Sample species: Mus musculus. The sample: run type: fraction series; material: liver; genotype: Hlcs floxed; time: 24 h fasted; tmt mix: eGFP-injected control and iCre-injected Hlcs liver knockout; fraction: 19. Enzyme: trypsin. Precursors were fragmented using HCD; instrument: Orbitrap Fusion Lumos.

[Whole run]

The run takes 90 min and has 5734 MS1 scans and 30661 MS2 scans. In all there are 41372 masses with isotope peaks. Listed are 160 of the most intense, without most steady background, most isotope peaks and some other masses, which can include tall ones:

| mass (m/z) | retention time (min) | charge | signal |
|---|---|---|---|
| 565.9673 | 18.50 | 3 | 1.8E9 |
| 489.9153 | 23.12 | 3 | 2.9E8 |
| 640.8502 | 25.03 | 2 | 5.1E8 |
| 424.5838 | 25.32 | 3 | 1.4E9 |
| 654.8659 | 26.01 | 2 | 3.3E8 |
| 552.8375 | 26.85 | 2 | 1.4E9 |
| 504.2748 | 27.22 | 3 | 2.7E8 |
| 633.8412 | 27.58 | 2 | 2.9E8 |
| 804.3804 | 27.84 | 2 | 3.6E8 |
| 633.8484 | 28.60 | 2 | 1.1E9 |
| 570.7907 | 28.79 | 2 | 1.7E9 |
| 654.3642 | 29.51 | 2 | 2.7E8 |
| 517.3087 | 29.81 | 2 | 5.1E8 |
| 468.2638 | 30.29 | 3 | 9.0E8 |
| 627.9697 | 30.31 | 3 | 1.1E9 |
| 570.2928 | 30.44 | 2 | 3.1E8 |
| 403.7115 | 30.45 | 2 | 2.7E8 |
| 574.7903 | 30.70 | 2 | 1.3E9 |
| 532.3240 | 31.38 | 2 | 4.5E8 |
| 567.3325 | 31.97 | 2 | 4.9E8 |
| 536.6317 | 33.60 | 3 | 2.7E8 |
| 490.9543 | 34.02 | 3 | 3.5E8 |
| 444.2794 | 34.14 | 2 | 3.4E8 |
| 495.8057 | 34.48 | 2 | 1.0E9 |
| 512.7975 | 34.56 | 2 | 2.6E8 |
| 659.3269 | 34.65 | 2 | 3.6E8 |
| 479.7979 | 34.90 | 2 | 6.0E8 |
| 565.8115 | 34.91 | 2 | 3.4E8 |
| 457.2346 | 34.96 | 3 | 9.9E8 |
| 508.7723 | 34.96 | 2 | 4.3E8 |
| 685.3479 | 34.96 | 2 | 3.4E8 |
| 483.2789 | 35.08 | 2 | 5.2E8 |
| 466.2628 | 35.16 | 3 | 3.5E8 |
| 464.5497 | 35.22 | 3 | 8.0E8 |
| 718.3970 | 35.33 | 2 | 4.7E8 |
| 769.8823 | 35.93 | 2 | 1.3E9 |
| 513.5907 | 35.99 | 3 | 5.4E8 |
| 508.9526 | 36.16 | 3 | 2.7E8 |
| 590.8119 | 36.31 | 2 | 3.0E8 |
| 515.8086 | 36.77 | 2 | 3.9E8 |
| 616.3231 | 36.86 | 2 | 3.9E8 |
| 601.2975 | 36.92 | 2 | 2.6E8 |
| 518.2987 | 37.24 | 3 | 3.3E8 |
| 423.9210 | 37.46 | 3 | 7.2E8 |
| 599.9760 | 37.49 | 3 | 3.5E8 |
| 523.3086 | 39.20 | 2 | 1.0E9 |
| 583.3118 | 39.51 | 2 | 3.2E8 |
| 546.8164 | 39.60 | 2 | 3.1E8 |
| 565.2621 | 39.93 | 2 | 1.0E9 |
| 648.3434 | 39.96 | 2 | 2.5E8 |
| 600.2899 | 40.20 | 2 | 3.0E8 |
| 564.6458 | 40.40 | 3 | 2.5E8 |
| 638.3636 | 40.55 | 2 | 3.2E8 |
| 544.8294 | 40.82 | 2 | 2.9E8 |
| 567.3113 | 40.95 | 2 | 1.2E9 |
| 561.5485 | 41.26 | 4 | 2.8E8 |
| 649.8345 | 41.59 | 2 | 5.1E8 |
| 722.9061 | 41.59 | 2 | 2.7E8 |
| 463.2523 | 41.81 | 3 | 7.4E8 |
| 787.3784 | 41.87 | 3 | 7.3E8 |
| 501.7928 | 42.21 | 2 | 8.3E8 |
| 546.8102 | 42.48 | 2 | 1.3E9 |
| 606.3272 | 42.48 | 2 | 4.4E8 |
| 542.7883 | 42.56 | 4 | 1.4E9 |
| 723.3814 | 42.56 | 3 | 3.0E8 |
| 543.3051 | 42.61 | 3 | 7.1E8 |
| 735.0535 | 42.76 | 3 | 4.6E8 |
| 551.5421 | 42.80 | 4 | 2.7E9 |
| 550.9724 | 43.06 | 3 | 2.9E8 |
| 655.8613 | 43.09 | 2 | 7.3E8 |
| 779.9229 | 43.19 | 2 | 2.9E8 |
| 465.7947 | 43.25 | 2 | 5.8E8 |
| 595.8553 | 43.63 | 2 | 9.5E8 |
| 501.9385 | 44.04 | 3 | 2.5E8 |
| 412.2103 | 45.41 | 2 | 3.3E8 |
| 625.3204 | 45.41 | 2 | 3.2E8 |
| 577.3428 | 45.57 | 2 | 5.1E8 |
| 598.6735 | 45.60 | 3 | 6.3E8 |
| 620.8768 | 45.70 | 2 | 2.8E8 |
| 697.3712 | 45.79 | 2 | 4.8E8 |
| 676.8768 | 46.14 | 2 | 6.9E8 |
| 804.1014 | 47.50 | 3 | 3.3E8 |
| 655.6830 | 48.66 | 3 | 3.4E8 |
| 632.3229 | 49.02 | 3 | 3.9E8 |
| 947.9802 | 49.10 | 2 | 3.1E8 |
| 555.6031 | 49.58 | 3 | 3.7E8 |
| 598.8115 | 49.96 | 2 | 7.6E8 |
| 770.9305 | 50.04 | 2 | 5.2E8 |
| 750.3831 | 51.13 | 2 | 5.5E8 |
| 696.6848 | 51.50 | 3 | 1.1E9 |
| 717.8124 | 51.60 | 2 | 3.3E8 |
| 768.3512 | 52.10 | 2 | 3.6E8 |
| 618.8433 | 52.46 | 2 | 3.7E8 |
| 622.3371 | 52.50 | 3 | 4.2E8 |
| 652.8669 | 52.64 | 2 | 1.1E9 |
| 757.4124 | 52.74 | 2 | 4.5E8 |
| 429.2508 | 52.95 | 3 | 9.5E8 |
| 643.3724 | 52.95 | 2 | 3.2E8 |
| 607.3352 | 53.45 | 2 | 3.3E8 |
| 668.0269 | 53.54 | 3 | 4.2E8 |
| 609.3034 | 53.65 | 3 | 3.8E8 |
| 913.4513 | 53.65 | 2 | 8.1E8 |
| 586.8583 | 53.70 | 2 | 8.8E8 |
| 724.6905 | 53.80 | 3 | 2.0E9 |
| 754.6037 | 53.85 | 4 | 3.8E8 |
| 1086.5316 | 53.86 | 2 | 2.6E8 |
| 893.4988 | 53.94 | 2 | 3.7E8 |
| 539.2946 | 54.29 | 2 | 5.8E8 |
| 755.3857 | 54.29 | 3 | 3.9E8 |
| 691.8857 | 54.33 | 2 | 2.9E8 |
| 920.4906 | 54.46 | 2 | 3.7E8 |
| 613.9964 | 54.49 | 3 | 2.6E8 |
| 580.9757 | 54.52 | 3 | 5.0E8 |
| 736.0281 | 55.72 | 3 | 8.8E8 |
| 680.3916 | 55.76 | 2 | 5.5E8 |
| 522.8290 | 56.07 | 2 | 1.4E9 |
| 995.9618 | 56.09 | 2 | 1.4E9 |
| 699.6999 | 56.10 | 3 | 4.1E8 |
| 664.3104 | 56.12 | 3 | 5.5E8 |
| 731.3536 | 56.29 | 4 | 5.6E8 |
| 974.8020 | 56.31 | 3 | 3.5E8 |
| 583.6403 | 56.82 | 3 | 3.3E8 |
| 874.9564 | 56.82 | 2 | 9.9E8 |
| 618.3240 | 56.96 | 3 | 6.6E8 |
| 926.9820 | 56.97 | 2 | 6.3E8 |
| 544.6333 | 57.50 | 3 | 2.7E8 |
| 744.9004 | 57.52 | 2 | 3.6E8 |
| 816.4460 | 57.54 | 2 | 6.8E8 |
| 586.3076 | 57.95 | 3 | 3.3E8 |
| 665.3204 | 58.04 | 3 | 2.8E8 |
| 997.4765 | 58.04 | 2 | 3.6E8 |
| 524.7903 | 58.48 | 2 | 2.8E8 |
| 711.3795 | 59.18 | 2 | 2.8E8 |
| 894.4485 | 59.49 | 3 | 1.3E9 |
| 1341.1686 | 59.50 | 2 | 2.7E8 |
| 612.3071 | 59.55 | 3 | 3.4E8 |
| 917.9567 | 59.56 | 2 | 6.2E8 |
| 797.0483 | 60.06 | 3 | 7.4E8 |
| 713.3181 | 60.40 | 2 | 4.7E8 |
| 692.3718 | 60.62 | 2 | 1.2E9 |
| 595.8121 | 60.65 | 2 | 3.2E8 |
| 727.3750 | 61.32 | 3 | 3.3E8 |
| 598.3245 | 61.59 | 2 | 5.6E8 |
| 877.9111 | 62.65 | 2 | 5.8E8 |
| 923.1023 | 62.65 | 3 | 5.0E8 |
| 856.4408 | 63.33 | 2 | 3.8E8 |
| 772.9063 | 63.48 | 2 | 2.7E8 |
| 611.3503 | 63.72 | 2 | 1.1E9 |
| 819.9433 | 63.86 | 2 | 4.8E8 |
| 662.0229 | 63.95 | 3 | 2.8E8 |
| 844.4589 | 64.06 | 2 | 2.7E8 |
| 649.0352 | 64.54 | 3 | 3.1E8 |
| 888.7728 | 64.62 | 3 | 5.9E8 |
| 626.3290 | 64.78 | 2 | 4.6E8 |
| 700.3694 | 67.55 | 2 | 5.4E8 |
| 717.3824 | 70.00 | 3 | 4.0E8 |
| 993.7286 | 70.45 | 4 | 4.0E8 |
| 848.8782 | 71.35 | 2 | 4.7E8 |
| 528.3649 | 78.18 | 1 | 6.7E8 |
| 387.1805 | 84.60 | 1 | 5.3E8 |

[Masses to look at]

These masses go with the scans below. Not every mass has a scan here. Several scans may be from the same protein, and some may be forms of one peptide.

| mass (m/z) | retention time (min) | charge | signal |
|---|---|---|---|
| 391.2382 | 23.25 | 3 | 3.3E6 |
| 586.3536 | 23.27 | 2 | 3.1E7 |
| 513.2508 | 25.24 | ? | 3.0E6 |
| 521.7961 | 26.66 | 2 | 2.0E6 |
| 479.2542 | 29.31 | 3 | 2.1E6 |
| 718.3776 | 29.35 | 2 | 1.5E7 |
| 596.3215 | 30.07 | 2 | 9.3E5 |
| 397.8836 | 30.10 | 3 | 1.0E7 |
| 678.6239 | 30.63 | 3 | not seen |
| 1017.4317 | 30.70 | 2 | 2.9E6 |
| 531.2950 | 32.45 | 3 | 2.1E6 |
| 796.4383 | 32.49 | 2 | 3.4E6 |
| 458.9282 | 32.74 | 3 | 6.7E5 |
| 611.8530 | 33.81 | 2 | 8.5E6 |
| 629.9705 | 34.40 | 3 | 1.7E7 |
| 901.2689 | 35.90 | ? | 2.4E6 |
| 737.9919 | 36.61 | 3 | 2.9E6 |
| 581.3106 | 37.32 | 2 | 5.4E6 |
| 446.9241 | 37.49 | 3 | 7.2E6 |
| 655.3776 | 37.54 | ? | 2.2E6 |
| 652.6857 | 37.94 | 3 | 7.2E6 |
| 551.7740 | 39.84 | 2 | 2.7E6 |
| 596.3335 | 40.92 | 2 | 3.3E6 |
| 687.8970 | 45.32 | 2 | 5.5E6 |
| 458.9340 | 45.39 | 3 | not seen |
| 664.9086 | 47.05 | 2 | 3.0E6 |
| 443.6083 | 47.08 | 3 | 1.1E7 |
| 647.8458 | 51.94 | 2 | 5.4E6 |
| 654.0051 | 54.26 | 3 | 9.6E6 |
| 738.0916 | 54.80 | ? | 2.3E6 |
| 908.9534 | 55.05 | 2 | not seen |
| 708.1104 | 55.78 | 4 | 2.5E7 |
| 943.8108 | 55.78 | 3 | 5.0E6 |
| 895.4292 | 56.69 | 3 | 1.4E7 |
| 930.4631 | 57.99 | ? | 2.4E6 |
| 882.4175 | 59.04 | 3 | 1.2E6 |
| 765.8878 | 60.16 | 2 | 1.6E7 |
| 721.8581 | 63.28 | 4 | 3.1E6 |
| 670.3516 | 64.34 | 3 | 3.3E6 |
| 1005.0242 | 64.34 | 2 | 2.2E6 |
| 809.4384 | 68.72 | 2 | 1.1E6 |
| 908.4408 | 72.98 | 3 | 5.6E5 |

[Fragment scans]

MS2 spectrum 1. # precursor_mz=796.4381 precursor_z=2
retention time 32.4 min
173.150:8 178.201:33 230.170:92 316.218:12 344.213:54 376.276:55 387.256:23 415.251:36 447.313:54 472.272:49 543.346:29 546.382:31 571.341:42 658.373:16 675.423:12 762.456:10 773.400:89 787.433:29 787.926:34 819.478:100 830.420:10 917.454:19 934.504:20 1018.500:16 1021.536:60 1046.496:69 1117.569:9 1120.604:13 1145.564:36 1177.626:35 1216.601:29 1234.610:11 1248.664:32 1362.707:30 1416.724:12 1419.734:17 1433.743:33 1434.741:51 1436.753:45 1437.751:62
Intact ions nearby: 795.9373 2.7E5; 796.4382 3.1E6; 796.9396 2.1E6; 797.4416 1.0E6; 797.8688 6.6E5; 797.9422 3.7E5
Fragment assignments: y1 376.276 | y2 447.313 | y3 546.382 | y4 675.423 | y5 762.456 | y6 819.478 | y7 934.504 | y8 1021.536 | y9 1120.604 | y10 1177.626 | y11 1248.664 | b1 344.213 | b2 415.251 | b3 472.272 | b4 571.341 | b5 658.373 | b6 773.400 | b7 830.420 | b8 917.454 | b9 1046.496 | b10 1145.564 | b11 1216.601 | a1 316.218 | a2 387.256 | a4 543.346 | a9 1018.500 | a10 1117.569 | p-H2O++ 787.433 | p-NH3++ 787.926 | tag ion 230.170
Likeliest peptide: (+229.16)-NAGVSDGSEVAK(+229.16), probability 0.99

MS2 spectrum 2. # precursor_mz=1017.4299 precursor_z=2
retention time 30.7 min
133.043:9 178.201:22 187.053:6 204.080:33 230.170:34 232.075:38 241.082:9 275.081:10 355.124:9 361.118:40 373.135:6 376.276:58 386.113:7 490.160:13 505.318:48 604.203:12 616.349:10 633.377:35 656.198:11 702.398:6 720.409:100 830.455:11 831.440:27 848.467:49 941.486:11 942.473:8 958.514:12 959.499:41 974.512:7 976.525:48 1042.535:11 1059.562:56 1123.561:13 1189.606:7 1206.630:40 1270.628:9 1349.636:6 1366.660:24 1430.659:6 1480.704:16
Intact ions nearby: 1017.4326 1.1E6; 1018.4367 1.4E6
Fragment assignments: y1 376.276 | y2 505.318 | y3 633.377 | y4 720.409 | y5 848.467 | y6 976.525 | y7 1123.561 | y8 1270.628 | y9 1430.659 | b2 232.075 | b3 361.118 | b4 490.160 | b5 604.203 | y3-NH3 616.349 | y4-H2O 702.398 | y5-H2O 830.455 | y5-NH3 831.440 | y6-H2O 958.514 | y6-NH3 959.499 | y7-CH4SO 1059.562 | y8-CH4SO 1206.630 | y9-CH4SO 1366.660 | y10-CH4SO 1480.704 | a1 133.043 | a2 204.080 | NC(+57.02) internal 275.081 | EEN-H2O internal 355.124 | EEN internal 373.135 | tag ion 230.170
Likeliest peptide: C(+57.02)AEENC(+57.02)FM(+15.99)QQSQEK(+229.16), probability 0.99

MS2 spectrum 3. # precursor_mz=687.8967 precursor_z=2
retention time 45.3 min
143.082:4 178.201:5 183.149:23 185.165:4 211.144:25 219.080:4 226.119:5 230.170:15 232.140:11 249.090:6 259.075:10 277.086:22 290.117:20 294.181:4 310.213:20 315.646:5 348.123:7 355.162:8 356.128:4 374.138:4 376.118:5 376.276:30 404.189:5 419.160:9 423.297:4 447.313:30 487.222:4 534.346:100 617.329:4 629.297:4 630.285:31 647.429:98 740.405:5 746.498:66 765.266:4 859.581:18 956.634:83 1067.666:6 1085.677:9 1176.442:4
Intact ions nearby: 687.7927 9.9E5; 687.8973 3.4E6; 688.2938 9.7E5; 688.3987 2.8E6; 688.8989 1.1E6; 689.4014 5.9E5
Fragment assignments: y1 376.276 | y2 447.313 | y3 534.346 | y4 647.429 | y5 746.498 | y6 859.581 | y7 956.634 | y8 1085.677 | b2 143.082 | b3 290.117 | b4 419.160 | b6 629.297 | y8-H2O 1067.666 | b3-CH4SO 226.119 | b4-CH4SO 355.162 | PI-CO internal 183.149 | PI internal 211.144 | AM(+15.99) internal 219.080 | M(+15.99)E-CO internal 249.090 | M(+15.99)E-H2O internal 259.075 | M(+15.99)E internal 277.086 | PIV internal 310.213 | AM(+15.99)E internal 348.123 | M(+15.99)EP-H2O internal 356.128 | M(+15.99)EP internal 374.138 | PIVI internal 423.297 | M(+15.99)EPI internal 487.222 | tag ion 230.170
Likeliest peptide: AAM(+15.99)EPIVISAK(+229.16), probability 0.99

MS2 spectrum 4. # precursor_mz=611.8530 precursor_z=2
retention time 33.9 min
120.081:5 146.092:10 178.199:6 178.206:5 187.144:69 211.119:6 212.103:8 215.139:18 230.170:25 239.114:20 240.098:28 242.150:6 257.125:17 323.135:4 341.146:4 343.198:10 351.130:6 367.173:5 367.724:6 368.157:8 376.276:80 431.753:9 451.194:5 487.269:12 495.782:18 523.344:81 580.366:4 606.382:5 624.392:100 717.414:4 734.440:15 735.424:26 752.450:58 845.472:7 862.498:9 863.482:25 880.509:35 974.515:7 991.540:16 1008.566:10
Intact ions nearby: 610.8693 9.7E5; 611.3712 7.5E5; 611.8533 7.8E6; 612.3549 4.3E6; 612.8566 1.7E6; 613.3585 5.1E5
Fragment assignments: y1 376.276 | y2 523.344 | y3 624.392 | y4 752.450 | y5 880.509 | y6 1008.566 | b2 215.139 | b3 343.198 | y3-H2O 606.382 | y4-H2O 734.440 | y4-NH3 735.424 | y4-H2O++ 367.724 | y5-H2O 862.498 | y5-NH3 863.482 | y5-H2O++ 431.753 | y6-NH3 991.540 | y6-H2O++ 495.782 | a2 187.144 | LQ internal 242.150 | QQ internal 257.125 | Imm-F 120.081 | tag ion 230.170
Likeliest peptide: TLQQQTFK(+229.16), probability 0.99

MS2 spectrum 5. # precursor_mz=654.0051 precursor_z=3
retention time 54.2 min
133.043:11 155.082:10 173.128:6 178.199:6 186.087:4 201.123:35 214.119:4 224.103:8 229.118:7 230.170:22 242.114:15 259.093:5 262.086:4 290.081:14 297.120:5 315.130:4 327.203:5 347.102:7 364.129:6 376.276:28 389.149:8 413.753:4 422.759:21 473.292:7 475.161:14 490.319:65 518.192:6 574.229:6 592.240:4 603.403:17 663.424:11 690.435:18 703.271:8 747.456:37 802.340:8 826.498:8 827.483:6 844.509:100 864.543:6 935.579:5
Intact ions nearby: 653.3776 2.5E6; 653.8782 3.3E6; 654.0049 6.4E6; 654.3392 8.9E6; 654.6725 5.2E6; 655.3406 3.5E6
Fragment assignments: y1 376.276 | y2 490.319 | y3 603.403 | y4 690.435 | y5 747.456 | y6 844.509 | y6++ 422.759 | b2 229.118 | b3 389.149 | b4 518.192 | b6 703.271 | b7 802.340 | y2-NH3 473.292 | y6-H2O 826.498 | y6-NH3 827.483 | y6-H2O++ 413.753 | a2 201.123 | PG internal 155.082 | GQ internal 186.087 | VN internal 214.119 | PGS-H2O internal 224.103 | PGS internal 242.114 | C(+57.02)E-CO internal 262.086 | C(+57.02)E internal 290.081 | EGQ-H2O internal 297.120 | EGQ internal 315.130 | C(+57.02)EG internal 347.102 | C(+57.02)EGQ internal 475.161 | Imm-C(cam) 133.043 | tag ion 230.170
Likeliest peptide: DIC(+57.02)EGQVNSLPGSINK(+229.16), probability 0.99

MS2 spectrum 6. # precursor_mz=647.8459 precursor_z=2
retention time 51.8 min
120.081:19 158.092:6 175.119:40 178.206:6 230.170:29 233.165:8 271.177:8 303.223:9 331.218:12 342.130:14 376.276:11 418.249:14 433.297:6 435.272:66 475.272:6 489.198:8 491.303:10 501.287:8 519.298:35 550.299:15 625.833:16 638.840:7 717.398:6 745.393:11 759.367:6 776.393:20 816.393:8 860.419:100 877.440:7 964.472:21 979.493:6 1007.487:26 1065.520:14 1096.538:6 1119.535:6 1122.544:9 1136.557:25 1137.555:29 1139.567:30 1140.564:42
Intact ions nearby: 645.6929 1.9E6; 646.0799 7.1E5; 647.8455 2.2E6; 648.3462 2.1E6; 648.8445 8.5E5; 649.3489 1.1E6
Fragment assignments: y1 175.119 | y3 435.272 | y4 550.299 | y6 776.393 | y7 877.440 | y8 964.472 | b1 331.218 | b2 418.249 | b3 519.298 | b5 745.393 | b6 860.419 | b7 1007.487 | y1-NH3 158.092 | y2-NH3 271.177 | y6-NH3 759.367 | b3-H2O 501.287 | a1 303.223 | a3 491.303 | a5 717.398 | a7 979.493 | p-H2O++ 638.840 | PED internal 342.130 | PEDF internal 489.198 | Imm-F 120.081 | tag ion 230.170
Likeliest peptide: (+229.16)-TSTPEDFIR, probability 0.99

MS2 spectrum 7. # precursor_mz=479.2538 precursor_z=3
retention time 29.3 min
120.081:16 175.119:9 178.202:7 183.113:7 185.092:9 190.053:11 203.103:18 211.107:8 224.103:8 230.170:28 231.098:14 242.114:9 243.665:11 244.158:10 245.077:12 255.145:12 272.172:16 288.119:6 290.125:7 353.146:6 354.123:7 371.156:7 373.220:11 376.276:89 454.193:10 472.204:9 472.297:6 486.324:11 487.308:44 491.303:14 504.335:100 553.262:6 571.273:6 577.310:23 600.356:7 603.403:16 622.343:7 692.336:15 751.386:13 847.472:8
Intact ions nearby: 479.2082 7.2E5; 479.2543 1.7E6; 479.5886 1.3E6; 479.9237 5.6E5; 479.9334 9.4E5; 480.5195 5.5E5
Fragment assignments: y1 376.276 | y2 504.335 | y3 603.403 | y5 847.472 | b2 231.098 | b3 288.119 | y2-H2O 486.324 | y2-NH3 487.308 | y2-NH3++ 244.158 | b4-H2O 371.156 | b5-H2O 472.204 | b6-H2O 571.273 | a2 203.103 | DE internal 245.077 | tag ion 230.170
Likeliest peptide: TEGTTVDEVQK(+229.16), probability 0.99

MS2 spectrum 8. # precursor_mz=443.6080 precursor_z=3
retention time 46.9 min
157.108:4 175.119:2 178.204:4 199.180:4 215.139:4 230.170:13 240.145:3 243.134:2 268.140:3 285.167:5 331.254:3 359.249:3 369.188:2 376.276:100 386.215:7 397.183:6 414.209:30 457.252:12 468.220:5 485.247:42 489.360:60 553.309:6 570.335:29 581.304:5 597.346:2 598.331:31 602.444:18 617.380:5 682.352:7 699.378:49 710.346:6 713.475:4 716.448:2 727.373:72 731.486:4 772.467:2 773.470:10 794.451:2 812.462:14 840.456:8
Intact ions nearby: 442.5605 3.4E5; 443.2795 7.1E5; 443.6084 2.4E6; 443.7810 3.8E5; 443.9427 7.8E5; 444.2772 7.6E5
Fragment assignments: y1 376.276 | y2 489.360 | y3 602.444 | y4 731.486 | b2 285.167 | b3 414.209 | b4 485.247 | b5 598.331 | b6 727.373 | b7 840.456 | y1-NH3 359.249 | y4-H2O 713.475 | b2-NH3 268.140 | b3-NH3 397.183 | b4-NH3 468.220 | b5-NH3 581.304 | b6-NH3 710.346 | a3 386.215 | a4 457.252 | a5 570.335 | a6 699.378 | a7 812.462 | LE-CO internal 215.139 | LE internal 243.134 | tag ion 230.170
Likeliest peptide: RQEALELIK(+229.16), probability 0.99

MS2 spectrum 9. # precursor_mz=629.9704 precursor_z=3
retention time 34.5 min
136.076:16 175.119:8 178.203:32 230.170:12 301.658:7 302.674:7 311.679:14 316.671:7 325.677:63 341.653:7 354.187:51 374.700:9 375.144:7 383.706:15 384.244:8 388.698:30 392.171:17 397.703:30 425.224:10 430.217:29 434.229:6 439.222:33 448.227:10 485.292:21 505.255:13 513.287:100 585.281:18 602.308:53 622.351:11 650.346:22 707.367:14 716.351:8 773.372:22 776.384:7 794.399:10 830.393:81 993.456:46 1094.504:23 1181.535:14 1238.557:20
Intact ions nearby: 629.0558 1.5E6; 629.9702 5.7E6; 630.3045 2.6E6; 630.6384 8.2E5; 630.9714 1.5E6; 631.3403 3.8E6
Fragment assignments: y1 175.119 | y3 392.171 | y4 505.255 | y5 602.308 | y5++ 301.658 | y6 716.351 | y7 773.372 | y8 830.393 | y9 993.456 | y10 1094.504 | y11 1181.535 | y12 1238.557 | b2 384.244 | b3 513.287 | b4 650.346 | b4++ 325.677 | b5 707.367 | b5++ 354.187 | b6 794.399 | b6++ 397.703 | b7++ 448.227 | y3-NH3 375.144 | y5-NH3 585.281 | b4-H2O++ 316.671 | b6-H2O 776.384 | b6-H2O++ 388.698 | b7-H2O++ 439.222 | a3 485.292 | a4 622.351 | Imm-Y 136.076 | tag ion 230.170
Likeliest peptide: (+229.16)-PGEHGSTYGGNPLGC(+57.02)R, probability 0.99

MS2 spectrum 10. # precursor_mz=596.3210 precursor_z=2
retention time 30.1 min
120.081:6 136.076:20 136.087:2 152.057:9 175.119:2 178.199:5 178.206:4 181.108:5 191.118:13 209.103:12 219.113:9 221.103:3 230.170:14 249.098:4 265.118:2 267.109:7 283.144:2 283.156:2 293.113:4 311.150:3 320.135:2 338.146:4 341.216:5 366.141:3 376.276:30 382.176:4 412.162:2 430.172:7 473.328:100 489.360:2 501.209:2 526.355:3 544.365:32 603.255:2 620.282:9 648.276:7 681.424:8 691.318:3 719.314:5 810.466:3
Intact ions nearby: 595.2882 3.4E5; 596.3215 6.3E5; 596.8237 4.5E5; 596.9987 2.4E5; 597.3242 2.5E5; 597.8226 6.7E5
Fragment assignments: y1 376.276 | y2 473.328 | y3 544.365 | y4 681.424 | y4++ 341.216 | y5 810.466 | b2 219.113 | b3 382.176 | b5 648.276 | b6 719.314 | y3-H2O 526.355 | a2 191.118 | a5 620.282 | a6 691.318 | HA-CO internal 181.108 | HA internal 209.103 | EH-H2O internal 249.098 | YE-CO internal 265.118 | EH internal 267.109 | YE internal 293.113 | EHA-H2O internal 320.135 | EHA internal 338.146 | YEH-H2O internal 412.162 | YEH internal 430.172 | YEHA internal 501.209 | Imm-F 120.081 | Imm-Y 136.076 | tag ion 230.170
Likeliest peptide: AFYEHAPK(+229.16), probability 0.99

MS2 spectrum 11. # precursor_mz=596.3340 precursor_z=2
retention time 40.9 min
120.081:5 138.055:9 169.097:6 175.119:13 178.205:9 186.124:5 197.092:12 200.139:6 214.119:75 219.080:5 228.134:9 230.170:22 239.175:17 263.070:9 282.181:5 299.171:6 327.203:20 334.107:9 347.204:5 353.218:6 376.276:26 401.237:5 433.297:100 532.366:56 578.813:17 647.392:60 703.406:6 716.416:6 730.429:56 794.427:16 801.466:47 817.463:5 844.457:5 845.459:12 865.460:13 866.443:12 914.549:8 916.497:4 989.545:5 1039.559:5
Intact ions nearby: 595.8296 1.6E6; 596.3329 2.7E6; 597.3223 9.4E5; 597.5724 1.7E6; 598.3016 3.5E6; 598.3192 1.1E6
Fragment assignments: y1 376.276 | y2 433.297 | y3 532.366 | y4 647.392 | y5 794.427 | y6 865.460 | b2 214.119 | b3 327.203 | y5-CH4SO 730.429 | y6-CH4SO 801.466 | y7-CH4SO 914.549 | b2-NH3 197.092 | a2 186.124 | NL-CO internal 200.139 | AM(+15.99) internal 219.080 | NL internal 228.134 | M(+15.99)D internal 263.070 | NLA internal 299.171 | AM(+15.99)D internal 334.107 | tag ion 230.170
Likeliest peptide: VNLAM(+15.99)DVGK(+229.16), probability 0.99

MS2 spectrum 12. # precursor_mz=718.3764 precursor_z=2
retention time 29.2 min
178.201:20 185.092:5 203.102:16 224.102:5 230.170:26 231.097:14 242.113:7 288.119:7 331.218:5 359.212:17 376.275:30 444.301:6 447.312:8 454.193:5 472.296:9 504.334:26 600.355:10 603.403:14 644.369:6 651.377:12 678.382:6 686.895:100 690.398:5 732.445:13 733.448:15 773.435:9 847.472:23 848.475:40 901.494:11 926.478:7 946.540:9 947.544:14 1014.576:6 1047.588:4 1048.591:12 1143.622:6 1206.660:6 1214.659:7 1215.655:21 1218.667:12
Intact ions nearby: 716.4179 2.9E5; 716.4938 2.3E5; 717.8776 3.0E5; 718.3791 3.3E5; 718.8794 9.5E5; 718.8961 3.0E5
Same neutral mass as scan 7, at another charge and at about the same time. Recurring here: that scan's b2, b3, y1, y2, y3 and y5.
Fragment assignments: y1 376.275 | y2 504.334 | y3 603.403 | y4 732.445 | y5 847.472 | y6 946.540 | y7 1047.588 | b2 231.097 | b3 288.119 | a2 203.102 | tag ion 230.170
Likeliest peptide: TEGTTVDEVQK(+229.16), probability 0.99

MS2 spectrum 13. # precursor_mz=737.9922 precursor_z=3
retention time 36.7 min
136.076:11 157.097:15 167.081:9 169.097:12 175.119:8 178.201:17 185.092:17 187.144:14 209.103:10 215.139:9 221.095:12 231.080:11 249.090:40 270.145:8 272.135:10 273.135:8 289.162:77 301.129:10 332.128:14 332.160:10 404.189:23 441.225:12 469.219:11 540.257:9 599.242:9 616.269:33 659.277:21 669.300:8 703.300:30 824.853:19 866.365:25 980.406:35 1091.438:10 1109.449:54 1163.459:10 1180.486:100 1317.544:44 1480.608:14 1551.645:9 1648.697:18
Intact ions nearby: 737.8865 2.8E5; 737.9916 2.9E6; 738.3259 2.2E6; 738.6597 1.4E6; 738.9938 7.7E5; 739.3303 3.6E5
Fragment assignments: y1 175.119 | y2 289.162 | y3 404.189 | y5 616.269 | y6 703.300 | y7 866.365 | y8 980.406 | y9 1109.449 | y10 1180.486 | y11 1317.544 | y11++ 659.277 | y12 1480.608 | y13 1551.645 | y14 1648.697 | y14++ 824.853 | b2 249.090 | y2-NH3 272.135 | y5-NH3 599.242 | y9-H2O 1091.438 | y10-NH3 1163.459 | b2-CH4SO 185.092 | b2-H2O 231.080 | b3-H2O 332.128 | a2 221.095 | PA internal 169.097 | TL-CO internal 187.144 | HA internal 209.103 | TL internal 215.139 | TPA internal 270.145 | YH-CO internal 273.135 | YH internal 301.129 | PAY internal 332.160 | PAYH internal 469.219 | PAYHA internal 540.257 | PAYHAE internal 669.300 | Imm-Y 136.076
Likeliest peptide: M(+15.99)TTLTPAYHAENYSPDDNR, probability 0.99

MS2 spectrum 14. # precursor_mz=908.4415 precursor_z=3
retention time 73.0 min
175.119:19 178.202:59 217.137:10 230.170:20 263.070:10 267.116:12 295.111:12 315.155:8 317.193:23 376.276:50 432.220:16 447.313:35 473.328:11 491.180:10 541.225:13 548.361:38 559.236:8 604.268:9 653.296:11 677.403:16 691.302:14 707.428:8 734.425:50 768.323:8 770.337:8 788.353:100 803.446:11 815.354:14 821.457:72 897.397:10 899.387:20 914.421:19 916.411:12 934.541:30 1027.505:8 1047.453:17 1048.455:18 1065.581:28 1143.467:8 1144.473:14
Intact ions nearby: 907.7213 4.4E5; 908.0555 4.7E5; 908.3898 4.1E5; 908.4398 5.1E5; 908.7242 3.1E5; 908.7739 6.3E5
Fragment assignments: y1 376.276 | y2 447.313 | y3 548.361 | y4 677.403 | y5 734.425 | y6 821.457 | y7 934.541 | y8 1065.581 | b6 559.236 | b9 815.354 | b10 914.421 | b11 1027.505 | y6-H2O 803.446 | b6-H2O 541.225 | b10-NH3 897.397 | tag ion 230.170
Likeliest peptide: AEGSDVANAVLDGADC(+57.02)IMLSGETAK(+229.16), probability 0.99

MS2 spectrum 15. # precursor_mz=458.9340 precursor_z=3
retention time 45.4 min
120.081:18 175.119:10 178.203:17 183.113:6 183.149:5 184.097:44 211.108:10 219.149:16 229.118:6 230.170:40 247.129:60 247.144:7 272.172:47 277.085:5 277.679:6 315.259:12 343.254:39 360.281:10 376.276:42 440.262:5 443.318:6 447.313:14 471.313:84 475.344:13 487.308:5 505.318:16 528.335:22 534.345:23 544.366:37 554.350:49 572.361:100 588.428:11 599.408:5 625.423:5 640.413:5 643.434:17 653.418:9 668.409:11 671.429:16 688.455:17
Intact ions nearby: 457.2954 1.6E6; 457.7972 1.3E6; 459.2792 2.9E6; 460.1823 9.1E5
Same neutral mass as scan 3, at another charge and at about the same time. Shared peaks include that scan's y1, y2 and y3.
Fragment assignments: y1 376.276 | y2 447.313 | y3 534.345 | tag ion 230.170
Likeliest peptide: AAM(+15.99)EPIVISAK(+229.16), probability 0.50

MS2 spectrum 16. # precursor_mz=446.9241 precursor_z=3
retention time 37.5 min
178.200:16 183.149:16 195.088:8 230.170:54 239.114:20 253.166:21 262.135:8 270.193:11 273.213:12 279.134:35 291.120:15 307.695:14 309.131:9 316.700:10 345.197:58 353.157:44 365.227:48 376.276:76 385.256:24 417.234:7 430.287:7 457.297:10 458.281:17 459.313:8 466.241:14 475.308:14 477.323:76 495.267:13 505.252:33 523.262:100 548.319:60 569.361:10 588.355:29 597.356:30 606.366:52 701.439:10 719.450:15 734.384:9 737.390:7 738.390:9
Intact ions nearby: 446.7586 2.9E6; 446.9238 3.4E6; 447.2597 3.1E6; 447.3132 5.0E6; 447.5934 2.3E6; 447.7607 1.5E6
Fragment assignments: y1 376.276 | y2 477.323 | y3 606.366 | y4 719.450 | b2 239.114 | b3 353.157 | b4 466.241 | b5 523.262 | b5++ 262.135 | y2-H2O 459.313 | y3-H2O 588.355 | y4-H2O 701.439 | b5-H2O 505.252 | a5 495.267 | tag ion 230.170
Likeliest peptide: HTNLGPLETK(+229.16), probability 0.99

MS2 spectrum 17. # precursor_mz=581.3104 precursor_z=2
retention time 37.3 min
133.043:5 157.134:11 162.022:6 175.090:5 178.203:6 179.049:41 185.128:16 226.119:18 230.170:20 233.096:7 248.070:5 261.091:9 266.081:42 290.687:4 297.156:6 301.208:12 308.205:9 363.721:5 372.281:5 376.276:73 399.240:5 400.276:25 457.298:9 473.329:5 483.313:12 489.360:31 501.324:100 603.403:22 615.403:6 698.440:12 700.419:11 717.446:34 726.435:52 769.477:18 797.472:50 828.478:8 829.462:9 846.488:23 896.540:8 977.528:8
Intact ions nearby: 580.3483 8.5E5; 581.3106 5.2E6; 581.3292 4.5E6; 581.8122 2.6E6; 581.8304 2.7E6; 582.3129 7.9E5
Fragment assignments: y1 179.049 | y2 266.081 | b1 301.208 | b2 400.276 | b3 501.324 | b5 726.435 | b6 797.472 | b7 896.540 | y2-H2O 248.070 | b3-H2O 483.313 | a2 372.281 | a3 473.329 | a5 698.440 | a6 769.477 | PQ internal 226.119 | PQA internal 297.156 | Imm-C(cam) 133.043 | tag ion 230.170
Likeliest peptide: (+229.16)-AVTPQAVSC(+57.02), probability 0.99

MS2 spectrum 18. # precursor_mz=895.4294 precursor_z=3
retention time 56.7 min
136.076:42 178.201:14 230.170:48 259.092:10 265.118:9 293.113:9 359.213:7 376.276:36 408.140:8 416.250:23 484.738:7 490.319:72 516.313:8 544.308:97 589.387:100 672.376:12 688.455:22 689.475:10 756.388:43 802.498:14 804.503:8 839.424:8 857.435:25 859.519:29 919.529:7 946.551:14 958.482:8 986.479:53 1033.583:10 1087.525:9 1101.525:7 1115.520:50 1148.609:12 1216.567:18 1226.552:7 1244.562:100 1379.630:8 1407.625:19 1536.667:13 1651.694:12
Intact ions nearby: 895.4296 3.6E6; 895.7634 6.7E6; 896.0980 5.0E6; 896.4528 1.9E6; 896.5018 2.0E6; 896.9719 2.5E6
Fragment assignments: y1 376.276 | y2 490.319 | y3 589.387 | y4 688.455 | y5 802.498 | y6 859.519 | y7 946.551 | y8 1033.583 | y9 1148.609 | b1 416.250 | b2 544.308 | b4 756.388 | b5 857.435 | b6 986.479 | b7 1115.520 | b8 1244.562 | b9 1407.625 | b10 1536.667 | b11 1651.694 | b5-H2O 839.424 | b8-H2O 1226.552 | a2 516.313 | a6 958.482 | a7 1087.525 | a8 1216.567 | a9 1379.630 | EE internal 259.092 | EY-CO internal 265.118 | EY internal 293.113 | YED internal 408.140 | Imm-Y 136.076 | tag ion 230.170
Likeliest peptide: (+229.16)-WQPDTEEEYEDSSGNVVNK(+229.16), probability 0.99
Further peaks fit a co-eluting peptide: (+229.16)-ELAEAQDDSILK(+229.16), charge 2, m/z 895.50; its peaks: b4 672.376 | y4 689.475 | y5 804.503 | y6 919.529 | b8 1101.525

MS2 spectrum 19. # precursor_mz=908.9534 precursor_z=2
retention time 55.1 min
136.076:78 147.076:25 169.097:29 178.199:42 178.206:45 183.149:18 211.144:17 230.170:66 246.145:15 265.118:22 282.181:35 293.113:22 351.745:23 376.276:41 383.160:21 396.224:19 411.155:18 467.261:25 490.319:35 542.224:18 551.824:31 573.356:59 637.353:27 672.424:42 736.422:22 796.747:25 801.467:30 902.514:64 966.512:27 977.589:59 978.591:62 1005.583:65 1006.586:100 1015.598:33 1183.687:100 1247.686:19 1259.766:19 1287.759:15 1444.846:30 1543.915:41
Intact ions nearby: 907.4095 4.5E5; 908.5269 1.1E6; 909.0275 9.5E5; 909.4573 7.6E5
Fragment assignments: y1 376.276 | y2 490.319 | y3 637.353 | y4 736.422 | y6 966.512 | y9 1247.686 | b2 293.113 | y3-CH4SO 573.356 | y4-CH4SO 672.424 | y5-CH4SO 801.467 | y6-CH4SO 902.514 | y7-CH4SO 1015.598 | y9-CH4SO 1183.687 | a2 265.118 | Imm-Y 136.076 | tag ion 230.170
Likeliest peptide: YEGGYPALTEVM(+15.99)NK(+229.16), probability 0.99

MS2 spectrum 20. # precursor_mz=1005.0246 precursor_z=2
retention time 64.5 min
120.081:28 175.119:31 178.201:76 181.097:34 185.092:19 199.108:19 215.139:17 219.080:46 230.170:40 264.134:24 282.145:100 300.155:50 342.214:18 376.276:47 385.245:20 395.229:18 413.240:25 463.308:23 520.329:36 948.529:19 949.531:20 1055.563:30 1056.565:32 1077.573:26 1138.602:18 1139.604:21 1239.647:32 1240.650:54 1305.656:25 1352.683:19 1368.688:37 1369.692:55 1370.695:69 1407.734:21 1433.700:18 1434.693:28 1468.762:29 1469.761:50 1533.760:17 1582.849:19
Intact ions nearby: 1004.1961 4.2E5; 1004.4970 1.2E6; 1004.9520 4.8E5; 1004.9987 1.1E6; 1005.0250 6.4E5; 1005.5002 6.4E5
Fragment assignments: y1 376.276 | y2 463.308 | y3 520.329 | y8 948.529 | y9 1077.573 | Imm-F 120.081 | tag ion 230.170 | y8 isotope 949.531
Likeliest peptide: GADFLVTEVENGGSLGSK(+229.16), probability 0.80

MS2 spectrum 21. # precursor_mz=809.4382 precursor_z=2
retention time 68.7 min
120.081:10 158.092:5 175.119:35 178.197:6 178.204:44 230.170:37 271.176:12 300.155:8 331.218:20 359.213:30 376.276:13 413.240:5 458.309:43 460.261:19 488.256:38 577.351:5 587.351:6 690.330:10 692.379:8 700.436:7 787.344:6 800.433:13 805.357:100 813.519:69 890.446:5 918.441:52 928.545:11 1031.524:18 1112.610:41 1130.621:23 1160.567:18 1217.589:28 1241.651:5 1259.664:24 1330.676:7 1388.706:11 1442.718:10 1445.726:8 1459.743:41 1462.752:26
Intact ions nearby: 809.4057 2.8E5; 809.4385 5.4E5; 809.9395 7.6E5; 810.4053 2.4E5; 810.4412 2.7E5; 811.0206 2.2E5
Fragment assignments: y1 175.119 | y4 458.309 | y5 587.351 | y6 700.436 | y7 813.519 | y8 928.545 | y9 1130.621 | y10 1259.664 | b1 359.213 | b2 488.256 | b3 690.330 | b4 805.357 | b5 918.441 | b6 1031.524 | b7 1160.567 | b8 1217.589 | b9 1330.676 | y1-NH3 158.092 | y2-NH3 271.176 | y9-H2O 1112.610 | y10-H2O 1241.651 | b4-H2O 787.344 | a1 331.218 | a2 460.261 | a5 890.446 | p-H2O++ 800.433 | IEG internal 300.155 | IIEG internal 413.240 | tag ion 230.170
Likeliest peptide: (+229.16)-EEW(+15.99)DIIEGLIR, probability 0.90

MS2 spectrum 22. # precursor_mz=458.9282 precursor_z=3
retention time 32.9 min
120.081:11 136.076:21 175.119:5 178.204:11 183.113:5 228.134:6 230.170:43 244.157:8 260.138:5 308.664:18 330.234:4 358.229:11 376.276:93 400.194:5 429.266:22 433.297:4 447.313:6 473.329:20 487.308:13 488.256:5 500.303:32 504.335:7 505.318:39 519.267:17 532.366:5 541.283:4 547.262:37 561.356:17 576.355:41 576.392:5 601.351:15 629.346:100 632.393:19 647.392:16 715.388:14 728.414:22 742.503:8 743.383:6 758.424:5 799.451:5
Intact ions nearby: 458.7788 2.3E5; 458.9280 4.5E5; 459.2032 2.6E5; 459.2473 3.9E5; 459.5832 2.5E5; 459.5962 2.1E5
Fragment assignments: y1 376.276 | y2 504.335 | y3 561.356 | y4 632.393 | b4 400.194 | b5 547.262 | b7 743.383 | y2-NH3 487.308 | y2-NH3++ 244.157 | a5 519.267 | a7 715.388 | VAG internal 228.134 | Imm-F 120.081 | tag ion 230.170
Likeliest peptide: GRDAFPVAGQK(+229.16), probability 0.99

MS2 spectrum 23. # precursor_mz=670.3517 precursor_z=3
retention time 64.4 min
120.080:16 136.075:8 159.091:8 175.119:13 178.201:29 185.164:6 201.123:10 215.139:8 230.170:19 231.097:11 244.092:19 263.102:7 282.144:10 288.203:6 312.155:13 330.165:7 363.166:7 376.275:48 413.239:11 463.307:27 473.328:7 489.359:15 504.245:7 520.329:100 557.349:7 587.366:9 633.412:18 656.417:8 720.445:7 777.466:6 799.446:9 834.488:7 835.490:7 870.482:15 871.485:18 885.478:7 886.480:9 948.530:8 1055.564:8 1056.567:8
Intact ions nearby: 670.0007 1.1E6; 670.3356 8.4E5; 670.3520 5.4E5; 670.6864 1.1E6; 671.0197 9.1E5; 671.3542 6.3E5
Fragment assignments: y1 376.275 | y2 463.307 | y3 520.329 | y4 633.412 | y5 720.445 | y6 777.466 | y7 834.488 | y8 948.530 | b3 244.092 | b5 504.245 | VT internal 201.123 | TE internal 231.097 | DF internal 263.102 | VTE-H2O internal 312.155 | VTE internal 330.165 | Imm-F 120.080 | tag ion 230.170 | y7 isotope 835.490
Likeliest peptide: GADFLVTEVENGGSLGSK(+229.16), probability 0.99

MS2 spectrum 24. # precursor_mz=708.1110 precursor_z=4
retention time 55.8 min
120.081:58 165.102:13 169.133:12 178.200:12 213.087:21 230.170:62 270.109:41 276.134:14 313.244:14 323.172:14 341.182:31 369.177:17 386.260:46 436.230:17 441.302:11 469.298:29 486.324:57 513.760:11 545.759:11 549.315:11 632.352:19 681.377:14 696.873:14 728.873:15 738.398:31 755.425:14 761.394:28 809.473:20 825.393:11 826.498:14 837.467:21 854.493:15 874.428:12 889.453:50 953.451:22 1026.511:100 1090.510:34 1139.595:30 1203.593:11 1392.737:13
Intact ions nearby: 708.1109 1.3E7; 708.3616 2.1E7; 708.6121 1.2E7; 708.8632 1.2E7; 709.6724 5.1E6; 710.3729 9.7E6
Fragment assignments: y4 436.230 | y5 549.315 | y7 825.393 | y8 953.451 | y9 1090.510 | y9++ 545.759 | y10 1203.593 | y13++ 728.873 | b2 486.324 | b5 755.425 | b6 854.493 | y6-CH4SO 632.352 | y7-CH4SO 761.394 | y8-CH4SO 889.453 | y9-CH4SO 1026.511 | y9-CH4SO++ 513.760 | y10-CH4SO 1139.595 | y13-CH4SO 1392.737 | y13-CH4SO++ 696.873 | b2-NH3 469.298 | b4-NH3 681.377 | b5-NH3 738.398 | b6-NH3 837.467 | a6 826.498 | PDG internal 270.109 | PDGV internal 369.177 | Imm-F 120.081 | tag ion 230.170
Likeliest peptide: QK(+229.16)PDGVFQEDGPVIHQEM(+15.99)IGGFR, probability 0.90

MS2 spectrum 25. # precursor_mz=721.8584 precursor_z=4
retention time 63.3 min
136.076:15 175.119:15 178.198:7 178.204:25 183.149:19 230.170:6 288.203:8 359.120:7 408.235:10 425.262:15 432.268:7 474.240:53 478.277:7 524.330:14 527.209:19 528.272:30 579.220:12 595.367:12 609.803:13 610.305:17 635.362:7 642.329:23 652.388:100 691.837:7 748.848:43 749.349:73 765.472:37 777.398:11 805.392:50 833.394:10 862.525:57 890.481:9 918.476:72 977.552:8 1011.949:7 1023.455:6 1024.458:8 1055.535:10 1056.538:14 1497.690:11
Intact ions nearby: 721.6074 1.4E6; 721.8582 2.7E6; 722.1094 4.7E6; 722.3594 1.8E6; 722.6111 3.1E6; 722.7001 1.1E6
Fragment assignments: y1 175.119 | y2 288.203 | y3 425.262 | y4 524.330 | y5 595.367 | y6 652.388 | y7 765.472 | y8 862.525 | y9 977.552 | b2 474.240 | b4 642.329 | b5 805.392 | b6 918.476 | b7 1055.535 | b7++ 528.272 | b8++ 609.803 | b10++ 748.848 | b16++ 1011.949 | y3-NH3 408.235 | y6-NH3 635.362 | a5 777.398 | a6 890.481 | GGED internal 359.120 | PAGGED internal 527.209 | HYYD internal 579.220 | Imm-Y 136.076 | tag ion 230.170 | b8++ isotope 610.305 | b10++ isotope 749.349
Likeliest peptide: (+229.16)-EDPAYLHYYDPAGGEDPLGAVHLR, probability 0.99

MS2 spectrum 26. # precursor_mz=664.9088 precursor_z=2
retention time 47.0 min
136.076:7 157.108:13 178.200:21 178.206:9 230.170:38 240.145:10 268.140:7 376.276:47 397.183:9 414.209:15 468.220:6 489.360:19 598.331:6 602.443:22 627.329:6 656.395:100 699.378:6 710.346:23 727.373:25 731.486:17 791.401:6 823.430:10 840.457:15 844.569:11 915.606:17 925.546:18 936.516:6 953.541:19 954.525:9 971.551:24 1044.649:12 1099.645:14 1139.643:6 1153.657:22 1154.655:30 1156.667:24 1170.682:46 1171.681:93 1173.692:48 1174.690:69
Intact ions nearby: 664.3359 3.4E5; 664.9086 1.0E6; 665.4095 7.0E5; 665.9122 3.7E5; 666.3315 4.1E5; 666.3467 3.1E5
The same neutral mass as scan 8, at another charge and at about the same time. Recurring here: that scan's b3, b5, b6, b7, y1, y2, y3 and y4.
Fragment assignments: y1 376.276 | y2 489.360 | y3 602.443 | y4 731.486 | y5 844.569 | y6 915.606 | y7 1044.649 | b3 414.209 | b5 598.331 | b6 727.373 | b7 840.457 | b8 953.541 | b2-NH3 268.140 | b3-NH3 397.183 | b4-NH3 468.220 | b6-NH3 710.346 | b7-NH3 823.430 | b8-NH3 936.516 | a6 699.378 | a8 925.546 | p-NH3++ 656.395 | tag ion 230.170
Likeliest peptide: RQEALELIK(+229.16), probability 0.99

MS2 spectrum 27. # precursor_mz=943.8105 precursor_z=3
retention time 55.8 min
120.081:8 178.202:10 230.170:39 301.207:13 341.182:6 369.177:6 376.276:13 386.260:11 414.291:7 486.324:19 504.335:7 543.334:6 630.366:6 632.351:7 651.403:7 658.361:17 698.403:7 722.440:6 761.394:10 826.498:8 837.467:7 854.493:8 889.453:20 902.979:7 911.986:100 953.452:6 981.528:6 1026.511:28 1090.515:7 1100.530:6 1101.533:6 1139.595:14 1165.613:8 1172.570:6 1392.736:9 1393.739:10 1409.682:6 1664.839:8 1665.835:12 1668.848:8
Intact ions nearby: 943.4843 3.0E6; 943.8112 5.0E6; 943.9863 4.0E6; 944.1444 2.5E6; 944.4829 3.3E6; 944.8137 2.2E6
Same neutral mass as scan 24, in a different charge state and at about the same time. Shared peaks include that scan's b2, b6, y8 and y9.
Fragment assignments: y8 953.452 | y9 1090.515 | b2 486.324 | b4 698.403 | b6 854.493 | y6-CH4SO 632.351 | y7-CH4SO 761.394 | y8-CH4SO 889.453 | y9-CH4SO 1026.511 | y10-CH4SO 1139.595 | y13-CH4SO 1392.736 | b6-NH3 837.467 | a6 826.498 | Imm-F 120.081 | tag ion 230.170 | y13-CH4SO isotope 1393.739
Likeliest peptide: QK(+229.16)PDGVFQEDGPVIHQEM(+15.99)IGGFR, probability 0.60

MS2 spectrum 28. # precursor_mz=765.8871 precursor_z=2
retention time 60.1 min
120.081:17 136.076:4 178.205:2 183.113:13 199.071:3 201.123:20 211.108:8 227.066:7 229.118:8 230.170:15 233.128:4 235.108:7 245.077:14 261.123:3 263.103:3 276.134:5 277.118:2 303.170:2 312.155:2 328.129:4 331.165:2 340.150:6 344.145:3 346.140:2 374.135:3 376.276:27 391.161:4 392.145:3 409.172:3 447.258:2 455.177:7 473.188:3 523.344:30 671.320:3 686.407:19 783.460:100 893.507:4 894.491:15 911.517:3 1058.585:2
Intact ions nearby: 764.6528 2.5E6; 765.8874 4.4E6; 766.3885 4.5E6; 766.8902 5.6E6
Fragment assignments: y1 376.276 | y2 523.344 | y3 686.407 | y4 783.460 | y5 911.517 | y6 1058.585 | b2 229.118 | b4 473.188 | y5-NH3 894.491 | b2-H2O 211.108 | b3-H2O 340.150 | b4-H2O 455.177 | a2 201.123 | ED-H2O internal 227.066 | PY-CO internal 233.128 | DF-CO internal 235.108 | ED internal 245.077 | PY internal 261.123 | DF internal 263.103 | FQ internal 276.134 | VED internal 344.145 | EDF-H2O internal 374.135 | DFQ internal 391.161 | EDF internal 392.145 | Imm-F 120.081 | Imm-Y 136.076 | tag ion 230.170
Likeliest peptide: EVEDFQPYFK(+229.16), probability 0.99

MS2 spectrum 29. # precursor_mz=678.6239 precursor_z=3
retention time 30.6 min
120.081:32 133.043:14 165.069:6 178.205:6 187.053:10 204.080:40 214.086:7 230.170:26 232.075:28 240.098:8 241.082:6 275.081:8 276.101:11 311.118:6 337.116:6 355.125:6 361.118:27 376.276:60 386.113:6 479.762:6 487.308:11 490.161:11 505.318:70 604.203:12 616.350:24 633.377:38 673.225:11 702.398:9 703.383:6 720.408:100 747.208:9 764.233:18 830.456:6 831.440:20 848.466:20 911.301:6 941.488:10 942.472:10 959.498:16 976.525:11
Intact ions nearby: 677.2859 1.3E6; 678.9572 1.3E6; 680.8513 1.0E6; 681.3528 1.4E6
The same neutral mass as scan 2, in a different charge state and at about the same time. The peaks in common include that scan's b4, b5, y1, y2, y3, y4, y5 and y6.
Fragment assignments: y1 376.276 | y2 505.318 | y3 633.377 | y4 720.408 | y5 848.466 | y6 976.525 | b2 232.075 | b3 361.118 | b4 490.161 | b5 604.203 | b6 764.233 | b7 911.301 | y2-H2O 487.308 | y3-NH3 616.350 | y4-H2O 702.398 | y4-NH3 703.383 | y5-H2O 830.456 | y5-NH3 831.440 | y6-NH3 959.498 | y6-H2O++ 479.762 | b6-NH3 747.208 | a1 133.043 | a2 204.080 | NC(+57.02) internal 275.081 | M(+15.99)Q internal 276.101 | Imm-F 120.081 | tag ion 230.170
Likeliest peptide: C(+57.02)AEENC(+57.02)FM(+15.99)QQSQEK(+229.16), probability 0.99

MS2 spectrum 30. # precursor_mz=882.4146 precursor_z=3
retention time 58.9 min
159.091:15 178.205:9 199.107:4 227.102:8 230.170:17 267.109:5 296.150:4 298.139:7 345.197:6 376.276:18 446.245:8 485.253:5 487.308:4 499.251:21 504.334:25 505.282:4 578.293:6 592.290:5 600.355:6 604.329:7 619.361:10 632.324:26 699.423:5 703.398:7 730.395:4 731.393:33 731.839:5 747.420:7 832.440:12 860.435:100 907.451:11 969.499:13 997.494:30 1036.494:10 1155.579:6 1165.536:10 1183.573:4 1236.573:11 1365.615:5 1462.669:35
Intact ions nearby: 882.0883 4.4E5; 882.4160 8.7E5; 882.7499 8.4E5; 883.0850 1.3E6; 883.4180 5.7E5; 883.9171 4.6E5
Fragment assignments: y1 376.276 | y2 504.334 | y3 619.361 | y4 747.420 | y5 907.451 | y6 1036.494 | y7 1165.536 | y8 1236.573 | y9 1365.615 | y10 1462.669 | y10++ 731.839 | b1 345.197 | b2 446.245 | b3 632.324 | b4 731.393 | b5 860.435 | b6 997.494 | b6++ 499.251 | b7 1183.573 | b7++ 592.290 | y2-NH3 487.308 | y4-NH3 730.395 | a3 604.329 | a4 703.398 | a5 832.440 | a6 969.499 | a7 1155.579 | PE-CO internal 199.107 | PE internal 227.102 | EH internal 267.109 | PEA internal 298.139 | Imm-W 159.091 | tag ion 230.170
Likeliest peptide: (+229.16)-DTWVEHWPEAEEC(+57.02)QDQK(+229.16), probability 0.99

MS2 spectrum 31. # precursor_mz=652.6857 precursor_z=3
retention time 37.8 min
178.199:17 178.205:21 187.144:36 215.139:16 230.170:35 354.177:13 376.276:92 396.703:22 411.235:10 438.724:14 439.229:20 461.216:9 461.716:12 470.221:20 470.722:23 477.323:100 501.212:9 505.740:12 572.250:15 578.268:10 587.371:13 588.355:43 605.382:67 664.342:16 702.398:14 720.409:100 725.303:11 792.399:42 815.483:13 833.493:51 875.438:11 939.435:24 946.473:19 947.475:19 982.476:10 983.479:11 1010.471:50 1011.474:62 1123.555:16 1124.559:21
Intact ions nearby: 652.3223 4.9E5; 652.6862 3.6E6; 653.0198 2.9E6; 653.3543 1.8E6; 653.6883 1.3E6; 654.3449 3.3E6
Fragment assignments: y1 376.276 | y2 477.323 | y3 605.382 | y4 720.409 | y5 833.493 | b2 215.139 | b4 439.229 | b6 664.342 | b7 792.399 | b7++ 396.703 | b8 939.435 | b8++ 470.221 | b9 1010.471 | b9++ 505.740 | b10 1123.555 | y3-H2O 587.371 | y3-NH3 588.355 | y4-H2O 702.398 | y5-H2O 815.483 | b8-CH4SO 875.438 | b8-H2O++ 461.216 | b9-CH4SO 946.473 | a2 187.144 | a4 411.235 | a9 982.476 | PQQ internal 354.177 | PQQM(+15.99) internal 501.212 | PQQM(+15.99)A internal 572.250 | tag ion 230.170 | b8++ isotope 470.722 | b9-CH4SO isotope 947.475 | a9 isotope 983.479 | b9 isotope 1011.474 | b10 isotope 1124.559
Likeliest peptide: TLSHPQQM(+15.99)ALLDQTK(+229.16), probability 0.99

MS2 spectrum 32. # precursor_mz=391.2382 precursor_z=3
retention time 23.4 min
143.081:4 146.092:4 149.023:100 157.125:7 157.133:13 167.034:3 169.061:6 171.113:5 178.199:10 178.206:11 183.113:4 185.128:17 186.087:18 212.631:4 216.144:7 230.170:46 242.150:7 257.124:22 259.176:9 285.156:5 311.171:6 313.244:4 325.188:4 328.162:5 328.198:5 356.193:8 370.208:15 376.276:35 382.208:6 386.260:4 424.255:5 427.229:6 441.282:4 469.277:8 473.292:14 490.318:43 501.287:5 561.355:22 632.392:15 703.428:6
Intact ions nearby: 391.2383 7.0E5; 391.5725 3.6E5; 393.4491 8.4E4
Fragment assignments: y1 376.276 | y2 490.318 | y3 561.355 | y4 632.392 | y5 703.428 | b2 185.128 | b3 242.150 | b4 370.208 | b5 469.277 | y2-NH3 473.292 | a2 157.133 | a5 441.282 | AGQ internal 257.124 | GQV internal 285.156 | AAAN internal 328.162 | AGQV internal 356.193 | tag ion 230.170
Likeliest peptide: IAGQVAAANK(+229.16), probability 0.99

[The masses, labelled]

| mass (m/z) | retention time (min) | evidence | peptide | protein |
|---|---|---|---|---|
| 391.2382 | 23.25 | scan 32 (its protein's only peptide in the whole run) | IAGQVAAANK(+229.16) | Rps19 (rests on one peptide) |
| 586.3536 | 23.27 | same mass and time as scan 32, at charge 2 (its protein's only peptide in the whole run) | IAGQVAAANK(+229.16) | Rps19 (rests on one peptide) |
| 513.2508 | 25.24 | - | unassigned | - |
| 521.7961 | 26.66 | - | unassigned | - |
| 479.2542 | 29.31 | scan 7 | TEGTTVDEVQK(+229.16) | C8a |
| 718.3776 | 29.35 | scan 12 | TEGTTVDEVQK(+229.16) | C8a |
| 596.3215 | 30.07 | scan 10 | AFYEHAPK(+229.16) | C3 |
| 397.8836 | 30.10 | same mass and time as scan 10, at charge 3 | AFYEHAPK(+229.16) | C3 |
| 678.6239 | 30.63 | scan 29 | C(+57.02)AEENC(+57.02)FM(+15.99)QQSQEK(+229.16) | C3 |
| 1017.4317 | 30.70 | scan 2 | C(+57.02)AEENC(+57.02)FM(+15.99)QQSQEK(+229.16) | C3 |
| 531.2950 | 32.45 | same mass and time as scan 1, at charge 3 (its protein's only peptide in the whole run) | (+229.16)-NAGVSDGSEVAK(+229.16) | Hint2 (rests on one peptide) |
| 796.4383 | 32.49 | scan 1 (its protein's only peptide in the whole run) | (+229.16)-NAGVSDGSEVAK(+229.16) | Hint2 (rests on one peptide) |
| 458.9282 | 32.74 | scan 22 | GRDAFPVAGQK(+229.16) | Rad23a |
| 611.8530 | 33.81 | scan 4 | TLQQQTFK(+229.16) | Rad23a (or a close relative) |
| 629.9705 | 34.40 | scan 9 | (+229.16)-PGEHGSTYGGNPLGC(+57.02)R | Oat |
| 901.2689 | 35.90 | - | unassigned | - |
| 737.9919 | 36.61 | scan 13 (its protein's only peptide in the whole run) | M(+15.99)TTLTPAYHAENYSPDDNR | Nadsyn1 (rests on one peptide) |
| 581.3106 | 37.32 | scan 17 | (+229.16)-AVTPQAVSC(+57.02) | C8a |
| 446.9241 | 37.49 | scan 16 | HTNLGPLETK(+229.16) | C8a |
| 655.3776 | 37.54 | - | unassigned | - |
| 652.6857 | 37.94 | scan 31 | TLSHPQQM(+15.99)ALLDQTK(+229.16) | Tln1 |
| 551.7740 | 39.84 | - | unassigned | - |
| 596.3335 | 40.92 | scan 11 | VNLAM(+15.99)DVGK(+229.16) | Pkm |
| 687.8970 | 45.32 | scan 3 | AAM(+15.99)EPIVISAK(+229.16) | Tln1 |
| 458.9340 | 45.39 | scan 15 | AAM(+15.99)EPIVISAK(+229.16) (uncertain) | Tln1, if the peptide is right |
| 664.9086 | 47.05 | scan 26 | RQEALELIK(+229.16) | C3 |
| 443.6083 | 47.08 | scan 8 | RQEALELIK(+229.16) | C3 |
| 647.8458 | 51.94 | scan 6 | (+229.16)-TSTPEDFIR | Tln1 |
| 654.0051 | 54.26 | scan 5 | DIC(+57.02)EGQVNSLPGSINK(+229.16) | C3 |
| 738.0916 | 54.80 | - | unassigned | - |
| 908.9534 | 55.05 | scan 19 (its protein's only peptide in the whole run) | YEGGYPALTEVM(+15.99)NK(+229.16) | Nipsnap2 (rests on one peptide) |
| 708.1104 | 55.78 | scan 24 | QK(+229.16)PDGVFQEDGPVIHQEM(+15.99)IGGFR | C3 |
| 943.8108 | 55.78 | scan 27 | QK(+229.16)PDGVFQEDGPVIHQEM(+15.99)IGGFR (uncertain) | C3, if the peptide is right |
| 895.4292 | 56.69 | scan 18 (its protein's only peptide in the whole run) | (+229.16)-WQPDTEEEYEDSSGNVVNK(+229.16) | Sf3a3 (rests on one peptide) |
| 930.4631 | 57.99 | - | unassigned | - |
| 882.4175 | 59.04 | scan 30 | (+229.16)-DTWVEHWPEAEEC(+57.02)QDQK(+229.16) | C3 |
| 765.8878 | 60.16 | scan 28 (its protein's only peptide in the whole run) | EVEDFQPYFK(+229.16) | Prxl2a (rests on one peptide) |
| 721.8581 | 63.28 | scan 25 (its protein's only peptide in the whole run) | (+229.16)-EDPAYLHYYDPAGGEDPLGAVHLR | Plek (rests on one peptide) |
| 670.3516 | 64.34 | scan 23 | GADFLVTEVENGGSLGSK(+229.16) | Pkm |
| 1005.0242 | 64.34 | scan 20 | GADFLVTEVENGGSLGSK(+229.16) (uncertain) | Pkm, if the peptide is right |
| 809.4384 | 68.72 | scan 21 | (+229.16)-EEW(+15.99)DIIEGLIR | Decr1 |
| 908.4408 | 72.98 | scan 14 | AEGSDVANAVLDGADC(+57.02)IMLSGETAK(+229.16) | Pkm |

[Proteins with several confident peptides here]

- Scans 2, 5, 8, 10, 24, 26, 29 and 30: 6 peptides of Complement C3 (C3, P01027). These scans cover residues 209-216, 1042-1050, 1112-1134, 1156-1171, 1513-1526 and 1625-1641 of its 1663 residues. Scan 27 may belong here too.
- Scans 3, 6 and 31: 3 peptides of Talin-1 (Tln1, P26039). These scans cover residues 1594-1604, 1752-1766 and 2169-2177 of its 2541 residues. Scan 15 may belong here too.
- Scans 4 and 22: 2 peptides of UV excision repair protein RAD23 homolog A (Rad23a, P54726). These scans cover residues 9-16 and 37-47 of its 363 residues. 1 of the peptides could also come from a close relative.
- Scans 7, 12, 16 and 17: 3 peptides of Complement component C8 alpha chain (C8a, Q8K182). These scans cover residues 31-39, 364-374 and 470-479 of its 587 residues.
- Scans 11, 14 and 23: 3 peptides of Pyruvate kinase PKM (Pkm, P52480). These scans cover residues 189-206, 343-367 and 490-498 of its 531 residues. Scan 20 may belong here too.